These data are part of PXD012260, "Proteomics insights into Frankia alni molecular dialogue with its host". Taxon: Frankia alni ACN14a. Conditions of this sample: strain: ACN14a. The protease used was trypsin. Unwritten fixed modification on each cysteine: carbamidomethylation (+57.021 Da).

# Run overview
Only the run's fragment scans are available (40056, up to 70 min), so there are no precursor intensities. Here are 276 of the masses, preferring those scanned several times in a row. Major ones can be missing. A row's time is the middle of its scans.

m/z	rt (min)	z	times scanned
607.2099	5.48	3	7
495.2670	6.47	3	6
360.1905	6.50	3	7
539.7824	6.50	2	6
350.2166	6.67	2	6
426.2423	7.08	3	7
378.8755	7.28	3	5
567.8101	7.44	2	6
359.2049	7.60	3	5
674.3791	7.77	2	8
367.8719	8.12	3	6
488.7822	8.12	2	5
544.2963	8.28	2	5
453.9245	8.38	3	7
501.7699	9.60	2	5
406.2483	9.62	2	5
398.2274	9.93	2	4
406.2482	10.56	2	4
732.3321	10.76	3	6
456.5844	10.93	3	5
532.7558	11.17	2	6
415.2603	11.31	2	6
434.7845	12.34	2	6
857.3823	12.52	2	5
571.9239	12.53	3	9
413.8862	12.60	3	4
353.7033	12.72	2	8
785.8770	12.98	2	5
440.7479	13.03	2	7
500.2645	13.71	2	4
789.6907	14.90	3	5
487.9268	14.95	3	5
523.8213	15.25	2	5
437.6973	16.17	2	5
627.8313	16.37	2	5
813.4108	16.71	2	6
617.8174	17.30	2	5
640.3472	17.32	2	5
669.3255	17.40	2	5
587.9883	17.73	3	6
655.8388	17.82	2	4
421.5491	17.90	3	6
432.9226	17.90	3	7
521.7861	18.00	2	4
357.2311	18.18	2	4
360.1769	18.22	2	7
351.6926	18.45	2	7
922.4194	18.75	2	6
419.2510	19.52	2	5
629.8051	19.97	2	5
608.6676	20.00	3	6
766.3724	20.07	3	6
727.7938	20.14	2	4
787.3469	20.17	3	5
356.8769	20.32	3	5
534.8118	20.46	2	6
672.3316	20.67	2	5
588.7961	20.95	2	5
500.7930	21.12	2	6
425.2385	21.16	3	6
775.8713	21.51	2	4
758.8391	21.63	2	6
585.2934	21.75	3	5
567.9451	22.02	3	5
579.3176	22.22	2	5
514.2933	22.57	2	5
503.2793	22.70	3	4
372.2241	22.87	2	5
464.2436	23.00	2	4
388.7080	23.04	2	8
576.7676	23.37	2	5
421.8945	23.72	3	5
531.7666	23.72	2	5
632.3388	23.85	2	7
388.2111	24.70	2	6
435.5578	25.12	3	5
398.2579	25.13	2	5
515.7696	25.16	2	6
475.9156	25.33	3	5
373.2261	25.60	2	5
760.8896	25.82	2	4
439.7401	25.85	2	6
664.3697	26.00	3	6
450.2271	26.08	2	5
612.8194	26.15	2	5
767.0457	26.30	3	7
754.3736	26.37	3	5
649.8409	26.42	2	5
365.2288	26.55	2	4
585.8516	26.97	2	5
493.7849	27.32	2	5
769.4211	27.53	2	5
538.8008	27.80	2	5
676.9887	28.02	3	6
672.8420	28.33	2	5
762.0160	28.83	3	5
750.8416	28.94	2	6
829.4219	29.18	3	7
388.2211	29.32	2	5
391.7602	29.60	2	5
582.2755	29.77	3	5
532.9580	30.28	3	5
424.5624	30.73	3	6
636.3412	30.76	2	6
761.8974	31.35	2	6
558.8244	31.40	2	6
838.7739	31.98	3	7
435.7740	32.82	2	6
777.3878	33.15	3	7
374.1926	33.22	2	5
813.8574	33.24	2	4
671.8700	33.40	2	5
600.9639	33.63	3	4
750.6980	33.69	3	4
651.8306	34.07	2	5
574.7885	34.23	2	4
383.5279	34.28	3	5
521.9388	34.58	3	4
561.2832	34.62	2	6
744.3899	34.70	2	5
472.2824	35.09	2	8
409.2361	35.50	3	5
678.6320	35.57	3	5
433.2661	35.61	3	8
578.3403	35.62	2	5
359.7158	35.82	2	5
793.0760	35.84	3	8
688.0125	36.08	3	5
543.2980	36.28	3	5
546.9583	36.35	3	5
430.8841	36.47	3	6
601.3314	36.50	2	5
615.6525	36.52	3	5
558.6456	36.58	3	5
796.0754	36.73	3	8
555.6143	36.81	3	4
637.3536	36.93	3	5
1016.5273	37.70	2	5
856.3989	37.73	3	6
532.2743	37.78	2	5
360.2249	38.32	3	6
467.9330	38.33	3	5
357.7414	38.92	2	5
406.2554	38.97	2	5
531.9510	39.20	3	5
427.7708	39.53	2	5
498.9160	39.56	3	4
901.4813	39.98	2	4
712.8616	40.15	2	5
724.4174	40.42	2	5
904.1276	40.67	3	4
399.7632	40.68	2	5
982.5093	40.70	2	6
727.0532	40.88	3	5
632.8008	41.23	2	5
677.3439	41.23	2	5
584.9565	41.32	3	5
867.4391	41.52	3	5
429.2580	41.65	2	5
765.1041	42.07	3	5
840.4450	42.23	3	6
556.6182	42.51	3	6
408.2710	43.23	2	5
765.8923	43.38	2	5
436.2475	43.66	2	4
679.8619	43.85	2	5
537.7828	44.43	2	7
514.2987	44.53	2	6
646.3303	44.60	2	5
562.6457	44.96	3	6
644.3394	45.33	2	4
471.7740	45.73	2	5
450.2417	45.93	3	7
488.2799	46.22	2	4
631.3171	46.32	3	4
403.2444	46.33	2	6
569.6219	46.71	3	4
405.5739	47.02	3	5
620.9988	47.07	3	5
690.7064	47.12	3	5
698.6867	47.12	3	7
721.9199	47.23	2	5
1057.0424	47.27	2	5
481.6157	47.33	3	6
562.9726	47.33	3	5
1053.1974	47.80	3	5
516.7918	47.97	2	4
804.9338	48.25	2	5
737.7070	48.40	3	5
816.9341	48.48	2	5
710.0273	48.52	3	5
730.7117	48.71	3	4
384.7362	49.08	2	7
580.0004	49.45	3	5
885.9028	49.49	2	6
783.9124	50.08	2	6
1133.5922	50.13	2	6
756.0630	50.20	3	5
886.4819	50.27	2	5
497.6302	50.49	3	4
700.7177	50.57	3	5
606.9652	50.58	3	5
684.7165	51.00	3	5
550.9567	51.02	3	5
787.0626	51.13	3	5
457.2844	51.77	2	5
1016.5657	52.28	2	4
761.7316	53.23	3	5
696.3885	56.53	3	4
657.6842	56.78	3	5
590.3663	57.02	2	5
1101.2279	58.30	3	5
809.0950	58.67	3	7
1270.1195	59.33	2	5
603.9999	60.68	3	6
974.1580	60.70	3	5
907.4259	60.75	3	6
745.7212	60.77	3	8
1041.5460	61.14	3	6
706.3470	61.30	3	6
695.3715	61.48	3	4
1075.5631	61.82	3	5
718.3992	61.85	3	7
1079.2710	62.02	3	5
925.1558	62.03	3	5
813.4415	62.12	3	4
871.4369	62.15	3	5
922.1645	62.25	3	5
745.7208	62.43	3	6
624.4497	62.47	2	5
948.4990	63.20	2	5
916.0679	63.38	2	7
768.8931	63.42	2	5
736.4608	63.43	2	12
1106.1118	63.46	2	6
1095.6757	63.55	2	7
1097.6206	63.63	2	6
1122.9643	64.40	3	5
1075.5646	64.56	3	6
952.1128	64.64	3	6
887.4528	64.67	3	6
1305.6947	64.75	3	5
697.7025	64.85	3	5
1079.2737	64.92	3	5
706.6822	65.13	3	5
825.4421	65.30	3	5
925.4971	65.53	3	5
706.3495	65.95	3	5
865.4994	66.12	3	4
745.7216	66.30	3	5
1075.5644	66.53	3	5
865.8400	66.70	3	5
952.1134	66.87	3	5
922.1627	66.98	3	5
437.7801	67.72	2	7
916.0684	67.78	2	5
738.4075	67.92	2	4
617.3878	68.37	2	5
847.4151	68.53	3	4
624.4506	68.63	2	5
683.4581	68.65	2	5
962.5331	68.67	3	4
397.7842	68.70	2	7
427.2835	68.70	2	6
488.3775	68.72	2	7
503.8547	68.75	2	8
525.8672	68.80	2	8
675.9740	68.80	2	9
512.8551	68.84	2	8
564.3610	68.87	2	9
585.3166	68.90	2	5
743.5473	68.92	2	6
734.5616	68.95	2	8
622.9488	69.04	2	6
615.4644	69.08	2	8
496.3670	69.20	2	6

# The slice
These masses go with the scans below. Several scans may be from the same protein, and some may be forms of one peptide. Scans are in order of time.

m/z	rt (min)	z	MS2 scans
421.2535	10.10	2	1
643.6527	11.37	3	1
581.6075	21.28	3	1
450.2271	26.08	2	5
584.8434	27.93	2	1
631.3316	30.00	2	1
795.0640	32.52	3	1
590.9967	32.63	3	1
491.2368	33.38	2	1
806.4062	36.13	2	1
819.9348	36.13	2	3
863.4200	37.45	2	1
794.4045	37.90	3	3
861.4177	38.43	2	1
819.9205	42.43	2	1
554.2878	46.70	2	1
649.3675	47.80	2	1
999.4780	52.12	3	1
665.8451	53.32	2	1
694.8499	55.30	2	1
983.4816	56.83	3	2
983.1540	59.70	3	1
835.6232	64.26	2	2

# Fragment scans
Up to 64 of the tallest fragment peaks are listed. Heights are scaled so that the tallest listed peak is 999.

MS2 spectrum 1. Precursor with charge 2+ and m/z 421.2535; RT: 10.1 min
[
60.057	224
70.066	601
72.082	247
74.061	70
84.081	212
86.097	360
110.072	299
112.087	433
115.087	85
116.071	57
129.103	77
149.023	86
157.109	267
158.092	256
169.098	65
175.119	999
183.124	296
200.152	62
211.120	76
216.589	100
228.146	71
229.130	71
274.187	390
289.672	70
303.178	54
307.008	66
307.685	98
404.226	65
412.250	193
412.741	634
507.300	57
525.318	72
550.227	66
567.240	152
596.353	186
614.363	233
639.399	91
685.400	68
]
Marked peaks:
175.119: y1
404.226: y4
614.363: y6
307.685: y6++
685.400: y7
228.146: b2
525.318: b5
596.353: b6
157.109: y1-H2O
158.092: y1-NH3
229.130: y2-NH3
211.120: b2-NH3
507.300: b5-H2O
289.672: b6-H2O++
200.152: a2
412.250: precursor-H2O++
412.741: precursor-NH3++
169.098: AP internal
70.066: Imm-P
86.097: Imm-L/I
112.087: Imm-R-NH3
Putative peptide: RAPLSAAR
Certainty: 0.99
Protein: Acetyltransferase, GNAT family (FRAAL6711, Q0RB54)

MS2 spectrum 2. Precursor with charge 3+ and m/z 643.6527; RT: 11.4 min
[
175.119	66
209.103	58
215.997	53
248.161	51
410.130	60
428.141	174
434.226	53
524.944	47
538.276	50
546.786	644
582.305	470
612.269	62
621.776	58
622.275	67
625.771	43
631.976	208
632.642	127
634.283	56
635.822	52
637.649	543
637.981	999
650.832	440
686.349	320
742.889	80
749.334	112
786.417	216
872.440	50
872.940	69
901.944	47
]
Marked peaks:
175.119: y1
546.786: y11++
582.305: y12++
650.832: y13++
686.349: y14++
742.889: y15++
786.417: y16++
872.440: y18++
538.276: y11-NH3++
428.141: b5-NH3
612.269: b7-NH3
749.334: b8-NH3
637.649: precursor-H2O+++
637.981: precursor-NH3+++
209.103: AH internal
872.940: y18++ isotope
Putative peptide: QGGDSLAHAPGGASHRPTGR
Certainty: 0.90
Protein: Transcriptional regulator, TetR family (FRAAL4005, Q0RIM1)

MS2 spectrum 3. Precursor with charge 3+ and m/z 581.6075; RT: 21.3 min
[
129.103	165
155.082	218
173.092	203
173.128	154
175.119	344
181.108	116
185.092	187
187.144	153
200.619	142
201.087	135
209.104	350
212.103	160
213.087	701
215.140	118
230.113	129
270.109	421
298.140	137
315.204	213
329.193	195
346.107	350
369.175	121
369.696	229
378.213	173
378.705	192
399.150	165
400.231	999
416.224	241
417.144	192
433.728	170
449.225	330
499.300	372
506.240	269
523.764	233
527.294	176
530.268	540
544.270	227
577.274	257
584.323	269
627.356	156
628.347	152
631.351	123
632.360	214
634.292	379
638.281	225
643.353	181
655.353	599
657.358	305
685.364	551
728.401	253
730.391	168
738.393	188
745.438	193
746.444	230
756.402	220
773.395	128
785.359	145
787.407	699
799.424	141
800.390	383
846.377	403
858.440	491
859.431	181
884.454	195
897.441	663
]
Marked peaks:
175.119: y1
400.231: y4
200.619: y4++
499.300: y5
628.347: y6
685.364: y7
800.390: y8
897.441: y9
449.225: y9++
209.104: b2
506.240: b5
577.274: b6
634.292: b7
846.377: b9
181.108: a2
270.109: GPD internal
298.140: PAE internal
369.175: APAE internal
399.150: PDGE internal
Putative peptide: HAPAEAGPDPDGEVPAGR
Certainty: 0.99
Protein: Transcription regulator PadR N-terminal domain-containing protein (FRAAL6859, Q0RAQ8)
Further peaks fit a co-eluting peptide: RALGEGATQAGSLNSPGR, 3+, precursor 581.30. Ions: y3 329.193, y4 416.224, b5 527.294, y5 530.268, y6 643.353, b7 655.353, b8 756.402, y8 787.407, y9 858.440, b9 884.454

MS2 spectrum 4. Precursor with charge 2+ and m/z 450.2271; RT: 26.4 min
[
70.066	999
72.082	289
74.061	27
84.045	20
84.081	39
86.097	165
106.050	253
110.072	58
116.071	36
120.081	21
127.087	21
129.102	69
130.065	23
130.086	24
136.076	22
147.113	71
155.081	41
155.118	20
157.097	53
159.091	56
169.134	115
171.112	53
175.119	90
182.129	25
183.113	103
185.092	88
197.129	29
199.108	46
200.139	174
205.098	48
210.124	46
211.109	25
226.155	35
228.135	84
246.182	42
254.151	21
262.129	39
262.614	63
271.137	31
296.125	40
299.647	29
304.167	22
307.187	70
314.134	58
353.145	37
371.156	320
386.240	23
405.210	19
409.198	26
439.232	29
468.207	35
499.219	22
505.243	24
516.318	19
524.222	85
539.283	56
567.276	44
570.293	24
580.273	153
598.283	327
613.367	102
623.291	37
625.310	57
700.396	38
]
Marked peaks:
106.050: y1
228.135: b2
598.283: b6
210.124: b2-H2O
211.109: b2-NH3
580.273: b6-H2O
200.139: a2
127.087: GP-CO internal
155.081: GP internal
157.097: PS-CO internal
169.134: VP-CO internal
185.092: PS internal
197.129: VP internal
254.151: GPV internal
296.125: PSE-H2O internal
314.134: PSE internal
371.156: PSEG internal
468.207: PSEGP internal
567.276: PSEGPV internal
70.066: Imm-P
72.082: Imm-V
84.045: Imm-E-H2O
Putative peptide: QVPSEGPVS
Certainty: 0.90
Protein: ATP-dependent Clp protease proteolytic subunit (clpP, Q0RPH3)

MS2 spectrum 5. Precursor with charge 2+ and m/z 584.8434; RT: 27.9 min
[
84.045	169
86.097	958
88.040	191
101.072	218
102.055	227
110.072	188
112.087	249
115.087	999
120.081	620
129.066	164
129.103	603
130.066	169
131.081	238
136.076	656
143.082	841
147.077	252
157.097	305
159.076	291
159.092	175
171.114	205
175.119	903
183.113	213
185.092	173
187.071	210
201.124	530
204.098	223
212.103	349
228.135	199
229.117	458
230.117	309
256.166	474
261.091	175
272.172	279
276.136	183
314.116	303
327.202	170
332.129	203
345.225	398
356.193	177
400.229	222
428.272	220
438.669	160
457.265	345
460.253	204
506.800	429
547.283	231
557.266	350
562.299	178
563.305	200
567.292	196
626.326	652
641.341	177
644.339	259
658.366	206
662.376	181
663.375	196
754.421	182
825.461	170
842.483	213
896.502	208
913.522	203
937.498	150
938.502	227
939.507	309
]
Marked peaks:
175.119: y1
272.172: y2
428.272: y3
658.366: y5
842.483: y7
913.522: y8
457.265: y8++
506.800: y9++
157.097: b2
256.166: b3
327.202: b4
641.341: y5-NH3
754.421: y6-NH3
825.461: y7-NH3
896.502: y8-NH3
129.103: a2
84.045: Imm-E-H2O
86.097: Imm-L/I
102.055: Imm-E
112.087: Imm-R-NH3
Putative peptide: GVVAALTERPR
Certainty: 0.99
Protein: N(4)-bis(aminopropyl)spermidine synthase C-terminal domain-containing protein (FRAAL5006, Q0RFU5)

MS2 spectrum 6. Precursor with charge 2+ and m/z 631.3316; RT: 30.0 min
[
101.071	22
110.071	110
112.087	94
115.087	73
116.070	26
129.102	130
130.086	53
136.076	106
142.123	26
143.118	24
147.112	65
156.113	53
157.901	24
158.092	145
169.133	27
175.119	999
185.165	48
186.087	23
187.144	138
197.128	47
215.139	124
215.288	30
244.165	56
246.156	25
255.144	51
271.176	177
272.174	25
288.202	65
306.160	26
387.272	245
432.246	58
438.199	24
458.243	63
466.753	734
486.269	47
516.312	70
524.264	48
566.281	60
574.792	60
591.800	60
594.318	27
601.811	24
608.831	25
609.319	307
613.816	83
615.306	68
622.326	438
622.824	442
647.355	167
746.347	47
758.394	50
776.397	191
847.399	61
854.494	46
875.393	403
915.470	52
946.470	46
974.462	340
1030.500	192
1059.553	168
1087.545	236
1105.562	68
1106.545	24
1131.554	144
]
Marked peaks:
175.119: y1
288.202: y2
387.272: y3
516.312: y4
647.355: y5
776.397: y6
466.753: y7++
524.264: y8++
574.792: y9++
215.139: b2
486.269: b4
615.306: b5
746.347: b6
875.393: b7
438.199: b7++
974.462: b8
1087.545: b9
158.092: y1-NH3
271.176: y2-NH3
915.470: y7-NH3
458.243: y7-NH3++
1030.500: y8-NH3
1131.554: y9-NH3
566.281: y9-NH3++
197.128: b2-H2O
187.144: a2
847.399: a7
946.470: a8
1059.553: a9
622.326: precursor-H2O++
622.824: precursor-NH3++
112.087: Imm-R-NH3
Putative peptide: LTDREMEVLR
Certainty: 0.99
Protein: Uncharacterized protein (FRAAL1304, Q0RR57)

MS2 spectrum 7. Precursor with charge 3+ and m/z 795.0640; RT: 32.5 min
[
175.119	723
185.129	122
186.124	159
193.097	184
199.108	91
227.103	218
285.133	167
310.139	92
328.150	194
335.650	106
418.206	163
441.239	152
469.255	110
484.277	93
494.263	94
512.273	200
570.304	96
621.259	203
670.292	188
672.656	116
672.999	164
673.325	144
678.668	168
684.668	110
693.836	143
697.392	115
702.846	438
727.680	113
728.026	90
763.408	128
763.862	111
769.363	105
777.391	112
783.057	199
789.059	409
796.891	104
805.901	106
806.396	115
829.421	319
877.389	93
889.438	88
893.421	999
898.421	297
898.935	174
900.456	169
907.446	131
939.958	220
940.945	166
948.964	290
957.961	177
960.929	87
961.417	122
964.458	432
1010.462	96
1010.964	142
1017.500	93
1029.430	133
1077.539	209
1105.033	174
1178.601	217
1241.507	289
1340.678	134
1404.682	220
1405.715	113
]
Marked peaks:
175.119: y1
907.446: y15++
957.961: y16++
684.668: y17+++
185.129: b2
469.255: b4
570.304: b5
1105.033: b19++
805.901: y13-H2O++
806.396: y13-NH3++
898.935: y15-NH3++
948.964: y16-H2O++
1017.500: y17-H2O++
418.206: b8-NH3++
1077.539: b10-NH3
789.059: precursor-H2O+++
484.277: IEQI internal
Putative peptide: IAFHTGQPIEQIERDSDRDR
Certainty: 0.60
Protein: ATP-dependent Clp protease proteolytic subunit (clpP, Q0RPH3), if the peptide is right

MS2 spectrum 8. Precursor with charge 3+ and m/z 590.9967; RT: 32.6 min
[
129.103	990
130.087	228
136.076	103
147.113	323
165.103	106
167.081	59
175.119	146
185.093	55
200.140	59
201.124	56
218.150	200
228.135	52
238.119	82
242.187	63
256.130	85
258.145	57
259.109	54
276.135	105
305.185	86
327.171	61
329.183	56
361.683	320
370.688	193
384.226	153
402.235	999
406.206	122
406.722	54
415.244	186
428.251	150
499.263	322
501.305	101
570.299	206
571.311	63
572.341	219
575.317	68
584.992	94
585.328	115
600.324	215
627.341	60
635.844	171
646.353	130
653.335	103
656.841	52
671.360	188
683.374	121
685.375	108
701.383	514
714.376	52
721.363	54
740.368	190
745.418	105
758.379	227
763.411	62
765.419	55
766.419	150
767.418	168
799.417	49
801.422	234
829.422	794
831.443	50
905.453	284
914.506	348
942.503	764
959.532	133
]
Marked peaks:
147.113: y1
218.150: y2
305.185: y3
402.235: y4
501.305: y5
572.341: y6
701.383: y7
415.244: y8++
499.263: b5
570.299: b6
758.379: b8
829.422: b9
942.503: b10
600.324: b12++
635.844: b13++
685.375: b14++
129.103: y1-H2O
130.087: y1-NH3
200.140: y2-H2O
201.124: y2-NH3
384.226: y4-H2O
683.374: y7-H2O
653.335: b7-H2O
327.171: b7-H2O++
740.368: b8-H2O
370.688: b8-H2O++
406.206: b9-H2O++
801.422: a9
914.506: a10
584.992: precursor-H2O+++
167.081: PS-H2O internal
185.093: PS internal
228.135: GGI internal
238.119: PSA-H2O internal
242.187: IK internal
256.130: PSA internal
258.145: KE internal
329.183: KEA internal
428.251: KEAV internal
585.328: precursor-H2O+++ isotope
Putative peptide: RGGIDATSAIKEAVPSAK
Certainty: 0.99
Protein: Uncharacterized protein (FRAAL1304, Q0RR57)

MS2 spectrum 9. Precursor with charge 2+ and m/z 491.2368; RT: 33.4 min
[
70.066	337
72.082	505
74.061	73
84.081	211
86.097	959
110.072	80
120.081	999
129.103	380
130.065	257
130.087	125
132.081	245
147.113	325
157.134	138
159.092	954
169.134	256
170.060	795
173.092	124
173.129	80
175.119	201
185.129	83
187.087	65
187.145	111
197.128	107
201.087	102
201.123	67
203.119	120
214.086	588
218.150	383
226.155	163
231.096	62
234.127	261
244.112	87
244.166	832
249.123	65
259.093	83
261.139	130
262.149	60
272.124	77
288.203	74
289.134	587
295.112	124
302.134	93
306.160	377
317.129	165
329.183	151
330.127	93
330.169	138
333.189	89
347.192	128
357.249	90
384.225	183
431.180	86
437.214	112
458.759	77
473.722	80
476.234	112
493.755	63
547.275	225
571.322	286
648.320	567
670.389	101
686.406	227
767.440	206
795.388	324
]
Marked peaks:
147.113: y1
218.150: y2
347.192: y3
476.234: y4
547.275: y5
648.320: y6
795.388: y7
129.103: y1-H2O
130.087: y1-NH3
201.123: y2-NH3
329.183: y3-H2O
330.169: y3-NH3
306.160: a2
302.134: TAE internal
330.127: AEE internal
431.180: TAEE internal
74.061: Imm-T
84.081: Imm-K-NH3
120.081: Imm-F
159.092: Imm-W
Putative peptide: WFTAEEAK
Certainty: 0.99
Protein: ATP-dependent Clp protease proteolytic subunit (clpP, Q0RPH3)

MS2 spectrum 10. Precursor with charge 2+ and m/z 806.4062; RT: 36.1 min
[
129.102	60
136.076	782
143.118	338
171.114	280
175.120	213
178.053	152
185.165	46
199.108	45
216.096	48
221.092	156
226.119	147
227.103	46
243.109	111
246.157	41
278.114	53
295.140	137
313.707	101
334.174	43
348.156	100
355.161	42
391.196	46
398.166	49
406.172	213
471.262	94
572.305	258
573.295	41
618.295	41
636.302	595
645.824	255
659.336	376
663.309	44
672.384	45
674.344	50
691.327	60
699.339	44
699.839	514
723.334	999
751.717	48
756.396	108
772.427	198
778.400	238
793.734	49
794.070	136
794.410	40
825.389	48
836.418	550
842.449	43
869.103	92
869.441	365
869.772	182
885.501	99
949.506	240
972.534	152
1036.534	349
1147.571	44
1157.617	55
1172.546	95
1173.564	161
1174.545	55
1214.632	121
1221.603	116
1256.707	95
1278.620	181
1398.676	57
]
Marked peaks:
636.302: y6
723.334: y7
836.418: y8
949.506: y9
1036.534: y10
1221.603: y12
1278.620: y13
171.114: b2
334.174: b3
391.196: b4
663.309: b7
129.102: y1-H2O
572.305: y6-CH4SO
618.295: y6-H2O
659.336: y7-CH4SO
885.501: y9-CH4SO
972.534: y10-CH4SO
1147.571: y11-NH3
1157.617: y12-CH4SO
1214.632: y13-CH4SO
143.118: a2
216.096: QS internal
221.092: YG internal
243.109: GGQ internal
278.114: YGG internal
406.172: YGGQ internal
136.076: Imm-Y
Putative peptide: AVYGGQSLISPSM[Oxidation]ASK
Certainty: 0.99
Protein: Uncharacterized protein (FRAAL1304, Q0RR57)

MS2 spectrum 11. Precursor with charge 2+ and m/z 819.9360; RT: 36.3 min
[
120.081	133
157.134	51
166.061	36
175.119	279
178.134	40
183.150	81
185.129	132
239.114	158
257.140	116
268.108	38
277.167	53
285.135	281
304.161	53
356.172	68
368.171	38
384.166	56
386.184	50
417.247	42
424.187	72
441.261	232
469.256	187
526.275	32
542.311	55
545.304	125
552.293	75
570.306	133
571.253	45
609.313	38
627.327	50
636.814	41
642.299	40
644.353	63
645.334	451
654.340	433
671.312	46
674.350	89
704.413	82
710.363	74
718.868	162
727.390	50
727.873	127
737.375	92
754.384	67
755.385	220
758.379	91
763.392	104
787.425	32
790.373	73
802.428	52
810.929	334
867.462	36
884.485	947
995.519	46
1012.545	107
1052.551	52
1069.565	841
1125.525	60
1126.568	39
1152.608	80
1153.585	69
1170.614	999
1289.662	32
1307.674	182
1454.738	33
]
Marked peaks:
175.119: y1
304.161: y2
417.247: y3
545.304: y4
674.350: y5
787.425: y6
884.485: y7
1012.545: y8
1069.565: y9
1170.614: y10
1307.674: y11
654.340: y11++
1454.738: y12
727.873: y12++
763.392: y13++
185.129: b2
469.256: b4
570.306: b5
627.327: b6
755.385: b7
867.462: y7-NH3
995.519: y8-NH3
1152.608: y10-H2O
1153.585: y10-NH3
1289.662: y11-H2O
645.334: y11-H2O++
718.868: y12-H2O++
754.384: y13-H2O++
552.293: b5-H2O
609.313: b6-H2O
737.375: b7-H2O
157.134: a2
441.261: a4
542.311: a5
727.390: a7
810.929: precursor-H2O++
239.114: HT internal
257.140: FH-CO internal
285.135: FH internal
356.172: AFH internal
368.171: FHT-H2O internal
386.184: FHT internal
120.081: Imm-F
Putative peptide: IAFHTGQPIEQIER
Certainty: 0.99
Protein: ATP-dependent Clp protease proteolytic subunit (clpP, Q0RPH3)

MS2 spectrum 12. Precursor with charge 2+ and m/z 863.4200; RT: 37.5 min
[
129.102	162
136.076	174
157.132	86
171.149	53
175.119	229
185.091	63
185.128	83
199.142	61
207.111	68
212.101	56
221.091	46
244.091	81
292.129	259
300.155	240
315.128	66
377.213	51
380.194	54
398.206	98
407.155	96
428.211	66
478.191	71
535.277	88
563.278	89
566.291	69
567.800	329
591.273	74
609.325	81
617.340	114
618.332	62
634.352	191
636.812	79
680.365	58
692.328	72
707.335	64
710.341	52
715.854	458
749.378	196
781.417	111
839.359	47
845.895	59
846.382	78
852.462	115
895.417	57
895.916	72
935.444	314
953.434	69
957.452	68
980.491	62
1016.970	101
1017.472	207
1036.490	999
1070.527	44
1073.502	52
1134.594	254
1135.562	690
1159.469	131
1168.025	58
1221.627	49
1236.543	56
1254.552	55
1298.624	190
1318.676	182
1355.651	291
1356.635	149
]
Marked peaks:
175.119: y1
377.213: y3
535.277: y5
634.352: y6
749.378: y7
935.444: y9
1036.490: y10
1135.562: y11
1298.624: y12
1355.651: y13
185.128: b2
300.155: b3
428.211: b5
591.273: b6
846.382: y8-H2O
157.132: a2
563.278: a6
221.091: GY internal
244.091: DAG internal
292.129: AGY internal
315.128: ADAG internal
407.155: DAGY internal
136.076: Imm-Y
Putative peptide: LADAGYVTADDVSATTR
Certainty: 0.99
Protein: Transcription regulator PadR N-terminal domain-containing protein (FRAAL6859, Q0RAQ8)

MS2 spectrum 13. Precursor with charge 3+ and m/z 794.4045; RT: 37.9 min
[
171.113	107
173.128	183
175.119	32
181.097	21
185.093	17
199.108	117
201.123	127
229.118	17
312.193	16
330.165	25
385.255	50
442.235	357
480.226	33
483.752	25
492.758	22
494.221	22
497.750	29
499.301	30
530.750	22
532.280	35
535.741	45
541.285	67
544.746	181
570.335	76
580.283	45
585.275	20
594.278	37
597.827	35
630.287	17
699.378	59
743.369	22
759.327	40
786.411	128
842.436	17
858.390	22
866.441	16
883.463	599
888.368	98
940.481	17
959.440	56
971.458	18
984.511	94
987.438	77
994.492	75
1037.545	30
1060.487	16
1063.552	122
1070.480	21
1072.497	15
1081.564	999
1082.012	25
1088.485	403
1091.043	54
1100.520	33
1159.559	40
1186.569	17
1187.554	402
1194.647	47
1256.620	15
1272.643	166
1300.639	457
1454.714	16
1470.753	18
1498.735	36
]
Marked peaks:
175.119: y1
385.255: y3
499.301: y4
570.335: y5
699.378: y6
786.411: y7
883.463: y8
442.235: y8++
984.511: y9
492.758: y9++
1081.564: y10
541.285: y10++
1194.647: y11
597.827: y11++
1091.043: y19++
201.123: b2
330.165: b3
743.369: b6
959.440: b8
480.226: b8++
1088.485: b9
544.746: b9++
1187.554: b10
594.278: b10++
1300.639: b11
1498.735: b13
866.441: y8-NH3
483.752: y9-H2O++
1063.552: y10-H2O
532.280: y10-H2O++
1070.480: b9-H2O
535.741: b9-H2O++
585.275: b10-H2O++
173.128: a2
1060.487: a9
1159.559: a10
1272.643: a11
171.113: PT-CO internal
181.097: PT-H2O internal
185.093: PS internal
199.108: PT internal
229.118: VE internal
312.193: LPT internal
Putative peptide: TVEEQRSEEVLPTPSEANPIR
Certainty: 0.99
Protein: Uncharacterized protein (FRAAL1304, Q0RR57)

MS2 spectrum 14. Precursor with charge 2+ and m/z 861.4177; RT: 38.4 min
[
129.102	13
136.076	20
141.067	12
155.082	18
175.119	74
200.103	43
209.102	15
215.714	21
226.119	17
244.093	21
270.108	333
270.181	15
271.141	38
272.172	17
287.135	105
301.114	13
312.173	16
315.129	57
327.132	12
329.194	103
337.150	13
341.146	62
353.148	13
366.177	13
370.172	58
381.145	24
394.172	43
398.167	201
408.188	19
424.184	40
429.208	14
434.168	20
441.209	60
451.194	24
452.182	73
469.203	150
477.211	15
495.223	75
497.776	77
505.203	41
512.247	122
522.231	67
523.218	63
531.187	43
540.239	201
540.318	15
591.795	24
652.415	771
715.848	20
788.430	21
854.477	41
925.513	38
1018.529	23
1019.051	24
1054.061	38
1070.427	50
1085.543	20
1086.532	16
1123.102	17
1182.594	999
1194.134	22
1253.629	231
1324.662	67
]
Marked peaks:
175.119: y1
272.172: y2
329.194: y3
652.415: y6
854.477: y8
925.513: y9
1085.543: y10
1182.594: y11
591.795: y11++
1253.629: y12
1324.662: y13
155.082: b2
270.108: b3
398.167: b4
469.203: b5
540.239: b6
1070.427: b11
381.145: b4-NH3
451.194: b5-H2O
452.182: b5-NH3
522.231: b6-H2O
523.218: b6-NH3
370.172: a4
441.209: a5
512.247: a6
200.103: QA internal
244.093: DQ internal
271.141: QAA internal
301.114: GDQ internal
315.129: DQA internal
531.187: PCASD internal
Putative peptide: PGDQAAPCASDPLIGPR
Certainty: 0.99
Protein: Acetyltransferase, GNAT family (FRAAL6711, Q0RB54)

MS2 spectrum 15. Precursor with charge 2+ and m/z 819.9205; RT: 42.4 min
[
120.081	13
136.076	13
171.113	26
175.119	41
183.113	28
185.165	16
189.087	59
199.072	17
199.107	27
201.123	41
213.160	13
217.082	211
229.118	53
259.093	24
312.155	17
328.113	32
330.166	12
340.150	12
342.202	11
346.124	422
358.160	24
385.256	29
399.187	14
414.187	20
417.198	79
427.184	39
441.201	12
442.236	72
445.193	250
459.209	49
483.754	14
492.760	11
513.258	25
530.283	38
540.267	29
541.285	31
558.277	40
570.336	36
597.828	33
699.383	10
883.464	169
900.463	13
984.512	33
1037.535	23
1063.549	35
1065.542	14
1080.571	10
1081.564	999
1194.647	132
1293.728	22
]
Against scan 13, the neutral mass is about 742.37 Da lighter. Recurring here: scan 13's y8, y8++, y9, y9++, y10, y10++, y11 and y11++. Shifted by that mass: that scan's b8 to 217.082 (b2 here), b9 to 346.124 (b3 here), b10 to 445.193 (b4 here), b11 to 558.277 (b5 here).
Marked peaks:
175.119: y1
385.256: y3
570.336: y5
699.383: y6
883.464: y8
442.236: y8++
984.512: y9
492.760: y9++
1081.564: y10
541.285: y10++
1194.647: y11
597.828: y11++
1293.728: y12
217.082: b2
346.124: b3
445.193: b4
558.277: b5
483.754: y9-H2O++
1063.549: y10-H2O
199.072: b2-H2O
328.113: b3-H2O
427.184: b4-H2O
540.267: b5-H2O
189.087: a2
417.198: a4
530.283: a5
171.113: PT-CO internal
185.165: VL-CO internal
199.107: PT internal
201.123: EV-CO internal
213.160: VL internal
229.118: EV internal
259.093: EE internal
340.150: EEV-H2O internal
342.202: EVL internal
358.160: EEV internal
Putative peptide: SEEVLPTPSEANPIR
Certainty: 0.99
Protein: Uncharacterized protein (FRAAL1304, Q0RR57)

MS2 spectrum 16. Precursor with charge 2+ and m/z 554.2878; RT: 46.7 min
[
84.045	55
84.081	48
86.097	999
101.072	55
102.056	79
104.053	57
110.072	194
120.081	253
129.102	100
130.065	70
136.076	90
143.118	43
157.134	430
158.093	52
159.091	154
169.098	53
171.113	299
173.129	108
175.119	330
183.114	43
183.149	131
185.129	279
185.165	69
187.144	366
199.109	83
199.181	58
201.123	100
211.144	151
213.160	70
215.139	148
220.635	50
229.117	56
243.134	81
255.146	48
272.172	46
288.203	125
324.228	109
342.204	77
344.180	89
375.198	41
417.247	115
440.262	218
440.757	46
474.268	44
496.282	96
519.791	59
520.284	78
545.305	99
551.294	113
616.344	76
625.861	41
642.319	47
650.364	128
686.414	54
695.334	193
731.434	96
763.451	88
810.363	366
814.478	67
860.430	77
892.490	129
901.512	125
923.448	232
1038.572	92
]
Marked peaks:
175.119: y1
288.203: y2
417.247: y3
695.334: y5
810.363: y6
923.448: y7
185.129: b2
158.093: y1-NH3
157.134: a2
342.204: LID internal
84.045: Imm-E-H2O
86.097: Imm-L/I
102.056: Imm-E
136.076: Imm-Y
Putative peptide: ALIDYDELR
Certainty: 0.99
Protein: N(4)-bis(aminopropyl)spermidine synthase C-terminal domain-containing protein (FRAAL5006, Q0RFU5)

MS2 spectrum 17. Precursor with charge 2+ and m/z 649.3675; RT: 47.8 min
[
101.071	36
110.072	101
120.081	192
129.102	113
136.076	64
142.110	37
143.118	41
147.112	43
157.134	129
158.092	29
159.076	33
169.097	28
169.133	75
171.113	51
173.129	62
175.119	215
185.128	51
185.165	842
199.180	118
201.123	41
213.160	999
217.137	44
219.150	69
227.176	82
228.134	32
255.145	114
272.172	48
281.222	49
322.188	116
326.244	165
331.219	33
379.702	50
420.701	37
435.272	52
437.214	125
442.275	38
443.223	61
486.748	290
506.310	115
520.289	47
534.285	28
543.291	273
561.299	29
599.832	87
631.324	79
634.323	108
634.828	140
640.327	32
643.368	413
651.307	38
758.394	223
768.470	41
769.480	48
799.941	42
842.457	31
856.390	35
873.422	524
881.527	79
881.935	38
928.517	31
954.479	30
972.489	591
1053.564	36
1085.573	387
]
Marked peaks:
175.119: y1
322.188: y2
435.272: y3
506.310: y4
643.368: y5
758.394: y6
379.702: y6++
873.422: y7
437.214: y7++
972.489: y8
486.748: y8++
1085.573: y9
543.291: y9++
599.832: y10++
213.160: b2
326.244: b3
158.092: y1-NH3
856.390: y7-NH3
954.479: y8-H2O
534.285: y9-H2O++
185.165: a2
157.134: AL-CO internal
185.128: AL internal
199.180: LI-CO internal
227.176: LI internal
110.072: Imm-H
120.081: Imm-F
Putative peptide: VLIVDDHALFR
Certainty: 0.99
Protein: Uncharacterized protein (FRAAL1304, Q0RR57)

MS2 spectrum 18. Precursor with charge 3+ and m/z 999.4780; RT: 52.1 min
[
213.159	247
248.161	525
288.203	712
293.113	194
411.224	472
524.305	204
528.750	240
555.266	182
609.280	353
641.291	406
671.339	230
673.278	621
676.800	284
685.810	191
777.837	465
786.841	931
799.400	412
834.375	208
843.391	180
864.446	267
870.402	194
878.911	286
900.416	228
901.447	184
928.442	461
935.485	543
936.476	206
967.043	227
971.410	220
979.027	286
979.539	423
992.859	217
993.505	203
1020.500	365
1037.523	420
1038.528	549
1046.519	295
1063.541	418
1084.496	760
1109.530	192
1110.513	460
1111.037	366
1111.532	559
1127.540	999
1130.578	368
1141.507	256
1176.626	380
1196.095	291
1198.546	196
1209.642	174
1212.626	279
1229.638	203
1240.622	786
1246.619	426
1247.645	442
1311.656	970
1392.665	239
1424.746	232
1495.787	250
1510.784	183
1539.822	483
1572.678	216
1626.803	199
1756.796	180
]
Marked peaks:
248.161: y2
411.224: y3
524.305: y4
671.339: y5
799.400: y6
928.442: y7
1127.540: y9
1240.622: y10
1311.656: y11
1424.746: y12
1626.803: y14
673.278: b5
971.410: b9
1084.496: b10
1141.507: b11
1198.546: b12
685.810: b14++
1572.678: b16
786.841: b16++
843.391: b17++
1756.796: b18
878.911: b18++
864.446: y7-CH4SO
935.485: y8-CH4SO
1063.541: y9-CH4SO
1109.530: y9-H2O
1110.513: y9-NH3
555.266: y9-H2O++
1176.626: y10-CH4SO
641.291: b13-H2O++
676.800: b14-H2O++
777.837: b16-H2O++
834.375: b17-H2O++
870.402: b18-NH3++
Putative peptide: IMM[Dioxidation]HQPSGGIGGTASDIAIQAEQM[Oxidation]LYTK
Certainty: 0.50
Other possibilities: IM[Dioxidation]MHQPSGGIGGTASDIAIQAEQM[Oxidation]LYTK 0.35
Protein: ATP-dependent Clp protease proteolytic subunit (clpP, Q0RPH3)

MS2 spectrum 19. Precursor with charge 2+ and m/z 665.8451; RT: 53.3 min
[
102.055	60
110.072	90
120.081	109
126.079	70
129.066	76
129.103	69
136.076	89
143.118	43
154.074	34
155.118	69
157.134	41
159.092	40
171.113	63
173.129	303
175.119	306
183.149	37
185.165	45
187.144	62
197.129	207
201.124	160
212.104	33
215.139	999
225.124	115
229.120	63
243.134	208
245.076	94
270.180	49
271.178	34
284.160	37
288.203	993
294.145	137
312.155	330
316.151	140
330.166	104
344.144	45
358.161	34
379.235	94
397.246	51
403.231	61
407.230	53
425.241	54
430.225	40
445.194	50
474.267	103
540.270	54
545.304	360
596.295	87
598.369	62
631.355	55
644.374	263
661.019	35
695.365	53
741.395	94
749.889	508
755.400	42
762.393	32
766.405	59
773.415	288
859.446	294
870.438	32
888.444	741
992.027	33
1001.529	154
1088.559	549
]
Marked peaks:
175.119: y1
288.203: y2
403.231: y3
474.267: y4
545.304: y5
644.374: y6
773.415: y7
888.444: y8
1001.529: y9
1088.559: y10
243.134: b2
330.166: b3
271.178: y2-NH3
755.400: y7-H2O
870.438: y8-H2O
225.124: b2-H2O
312.155: b3-H2O
425.241: b4-H2O
540.270: b5-H2O
102.055: a1
215.139: a2
143.118: VA-CO internal
171.113: VA internal
173.129: IS-CO internal
201.124: IS internal
229.120: ID internal
245.076: DE internal
316.151: SID internal
344.144: DEV internal
358.161: IDE internal
445.194: SIDE internal
Putative peptide: EISIDEVAADIR
Certainty: 0.99
Protein: Uncharacterized protein (FRAAL1304, Q0RR57)
Further peaks fit a co-eluting peptide: VPAGVGDVAASTLPMNGLTAR, 3+, precursor 666.36. Ions: b2 197.129, y6 631.355, y7 762.393, b9 766.405, y8 859.446

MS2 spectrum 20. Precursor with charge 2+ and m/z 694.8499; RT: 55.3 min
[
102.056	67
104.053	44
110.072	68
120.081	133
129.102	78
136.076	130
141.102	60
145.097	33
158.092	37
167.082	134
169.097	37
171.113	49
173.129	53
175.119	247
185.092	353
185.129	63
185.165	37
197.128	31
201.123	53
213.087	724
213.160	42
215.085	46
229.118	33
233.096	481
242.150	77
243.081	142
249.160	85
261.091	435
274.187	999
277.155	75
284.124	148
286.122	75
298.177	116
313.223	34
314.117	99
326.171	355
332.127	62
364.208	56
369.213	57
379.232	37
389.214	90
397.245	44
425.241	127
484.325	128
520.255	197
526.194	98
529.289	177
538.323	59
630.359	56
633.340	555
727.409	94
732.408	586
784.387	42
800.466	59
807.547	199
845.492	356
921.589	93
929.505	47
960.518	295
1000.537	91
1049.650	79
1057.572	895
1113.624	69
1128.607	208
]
Marked peaks:
175.119: y1
274.187: y2
389.214: y3
520.255: y4
633.340: y5
732.408: y6
845.492: y7
960.518: y8
1057.572: y9
529.289: y9++
1128.607: y10
261.091: b2
332.127: b3
158.092: y1-NH3
243.081: b2-H2O
314.117: b3-H2O
526.194: b5-H2O
102.056: a1
233.096: a2
141.102: AP-CO internal
169.097: AP internal
185.092: PD-CO internal
185.165: IV-CO internal
201.123: DI-CO internal
213.087: PD internal
213.160: IV internal
229.118: DI internal
284.124: APD internal
326.171: PDI internal
425.241: PDIV internal
538.323: PDIVL internal
104.053: Imm-M
Putative peptide: EMAPDIVLMDVR
Certainty: 0.99
Protein: Uncharacterized protein (FRAAL1304, Q0RR57)

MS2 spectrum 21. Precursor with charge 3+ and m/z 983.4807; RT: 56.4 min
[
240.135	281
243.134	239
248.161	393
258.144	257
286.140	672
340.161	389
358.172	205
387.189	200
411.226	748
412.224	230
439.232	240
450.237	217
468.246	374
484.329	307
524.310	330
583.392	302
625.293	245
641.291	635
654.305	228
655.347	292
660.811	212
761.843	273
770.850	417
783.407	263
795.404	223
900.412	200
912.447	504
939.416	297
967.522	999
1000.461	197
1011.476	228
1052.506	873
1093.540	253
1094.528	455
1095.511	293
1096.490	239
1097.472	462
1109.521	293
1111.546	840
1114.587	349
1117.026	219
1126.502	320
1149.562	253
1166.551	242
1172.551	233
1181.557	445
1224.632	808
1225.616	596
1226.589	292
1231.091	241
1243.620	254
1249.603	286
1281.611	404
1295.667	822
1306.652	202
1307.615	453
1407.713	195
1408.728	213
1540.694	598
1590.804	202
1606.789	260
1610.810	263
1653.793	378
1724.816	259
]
Marked peaks:
248.161: y2
411.226: y3
524.310: y4
655.347: y5
783.407: y6
912.447: y7
1111.546: y9
1224.632: y10
1295.667: y11
1610.810: y14
641.291: b5
939.416: b9
1052.506: b10
1109.521: b11
1166.551: b12
1540.694: b16
770.850: b16++
1653.793: b17
1724.816: b18
1093.540: y9-H2O
1094.528: y9-NH3
625.293: b13-H2O++
660.811: b14-H2O++
761.843: b16-H2O++
387.189: ASDI internal
Putative peptide: IMMHQPSGGIGGTASDIAIQAEQMLYTK
Certainty: 0.99
Protein: ATP-dependent Clp protease proteolytic subunit (clpP, Q0RPH3)

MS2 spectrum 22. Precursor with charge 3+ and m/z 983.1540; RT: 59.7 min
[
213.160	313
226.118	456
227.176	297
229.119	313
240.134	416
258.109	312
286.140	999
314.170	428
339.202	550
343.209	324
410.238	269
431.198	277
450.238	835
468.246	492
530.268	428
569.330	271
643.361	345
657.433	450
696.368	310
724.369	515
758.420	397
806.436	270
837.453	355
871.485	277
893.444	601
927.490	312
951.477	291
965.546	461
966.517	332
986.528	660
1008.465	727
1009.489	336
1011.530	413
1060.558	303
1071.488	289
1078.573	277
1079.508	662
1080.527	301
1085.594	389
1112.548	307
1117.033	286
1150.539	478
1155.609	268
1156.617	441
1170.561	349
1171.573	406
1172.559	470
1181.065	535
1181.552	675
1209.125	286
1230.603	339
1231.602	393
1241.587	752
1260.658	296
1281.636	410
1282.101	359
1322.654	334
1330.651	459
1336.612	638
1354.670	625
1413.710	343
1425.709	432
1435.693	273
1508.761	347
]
Marked peaks:
450.238: y4
893.444: y9
1008.465: y10
1079.508: y11
1150.539: y12
1336.612: y14
1435.693: y15
431.198: b4
530.268: b5
1171.573: b11
1413.710: b13
258.109: GEA internal
286.140: VGE internal
Putative peptide: GLEMVLGQEVDIEVVGEAADGSEAVTMAK
Certainty: 0.90
Protein: Uncharacterized protein (FRAAL1304, Q0RR57)

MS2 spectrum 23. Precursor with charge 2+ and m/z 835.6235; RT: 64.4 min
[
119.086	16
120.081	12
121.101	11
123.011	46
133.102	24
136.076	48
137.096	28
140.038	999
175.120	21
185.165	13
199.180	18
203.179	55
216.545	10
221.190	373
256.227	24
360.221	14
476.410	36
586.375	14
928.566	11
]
Marked peaks: no assignments
Putative peptide: unassigned

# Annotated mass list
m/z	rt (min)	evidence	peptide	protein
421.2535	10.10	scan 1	RAPLSAAR	Acetyltransferase, GNAT family (Q0RB54)
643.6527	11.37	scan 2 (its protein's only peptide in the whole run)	QGGDSLAHAPGGASHRPTGR	Transcriptional regulator, TetR family (Q0RIM1) (rests on one peptide)
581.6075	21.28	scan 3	HAPAEAGPDPDGEVPAGR	Transcription regulator PadR N-terminal domain-containing protein (Q0RAQ8)
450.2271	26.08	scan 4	QVPSEGPVS	clpP
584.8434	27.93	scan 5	GVVAALTERPR	N(4)-bis(aminopropyl)spermidine synthase C-terminal domain-containing protein (Q0RFU5)
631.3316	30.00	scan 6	LTDREMEVLR	Uncharacterized protein (Q0RR57)
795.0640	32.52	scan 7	IAFHTGQPIEQIERDSDRDR (uncertain)	clpP, if the peptide is right
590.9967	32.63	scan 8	RGGIDATSAIKEAVPSAK	Uncharacterized protein (Q0RR57)
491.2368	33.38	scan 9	WFTAEEAK	clpP
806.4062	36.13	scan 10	AVYGGQSLISPSM[Oxidation]ASK	Uncharacterized protein (Q0RR57)
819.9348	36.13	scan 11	IAFHTGQPIEQIER	clpP
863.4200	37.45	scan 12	LADAGYVTADDVSATTR	Transcription regulator PadR N-terminal domain-containing protein (Q0RAQ8)
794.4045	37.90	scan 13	TVEEQRSEEVLPTPSEANPIR	Uncharacterized protein (Q0RR57)
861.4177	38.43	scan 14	PGDQAAPCASDPLIGPR	Acetyltransferase, GNAT family (Q0RB54)
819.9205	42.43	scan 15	SEEVLPTPSEANPIR	Uncharacterized protein (Q0RR57)
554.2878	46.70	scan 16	ALIDYDELR	N(4)-bis(aminopropyl)spermidine synthase C-terminal domain-containing protein (Q0RFU5)
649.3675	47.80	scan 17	VLIVDDHALFR	Uncharacterized protein (Q0RR57)
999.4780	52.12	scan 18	IMM[Dioxidation]HQPSGGIGGTASDIAIQAEQM[Oxidation]LYTK (site uncertain)	clpP
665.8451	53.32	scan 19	EISIDEVAADIR	Uncharacterized protein (Q0RR57)
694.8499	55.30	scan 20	EMAPDIVLMDVR	Uncharacterized protein (Q0RR57)
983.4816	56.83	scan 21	IMMHQPSGGIGGTASDIAIQAEQMLYTK	clpP
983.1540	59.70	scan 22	GLEMVLGQEVDIEVVGEAADGSEAVTMAK	Uncharacterized protein (Q0RR57)
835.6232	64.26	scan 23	unlabelled	-

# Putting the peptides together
- Scans 1 and 14: 2 peptides of Acetyltransferase, GNAT family (FRAAL6711, Q0RB54). These scans cover residues 2-18 and 279-286 of its 302 residues.
- Scans 3 and 12: 2 peptides of Transcription regulator PadR N-terminal domain-containing protein (FRAAL6859, Q0RAQ8). These scans cover residues 46-62 and 259-276 of its 276 residues.
- Scans 4, 9, 11, 18 and 21: 4 peptides of ATP-dependent Clp protease proteolytic subunit (clpP, Q0RPH3). These scans cover residues 130-157, 164-177, 184-191 and 205-213 of its 213 residues. Scan 7 may belong here too.
- Scans 5 and 16: 2 peptides of N(4)-bis(aminopropyl)spermidine synthase C-terminal domain-containing protein (FRAAL5006, Q0RFU5). These scans cover residues 47-57 and 104-112 of its 627 residues.
- Scans 6, 8, 10, 13, 15, 17, 19, 20 and 22: 9 peptides of Uncharacterized protein (FRAAL1304, Q0RR57). These scans cover residues 2-33, 35-75, 79-96, 124-151 and 174-183 of its 237 residues.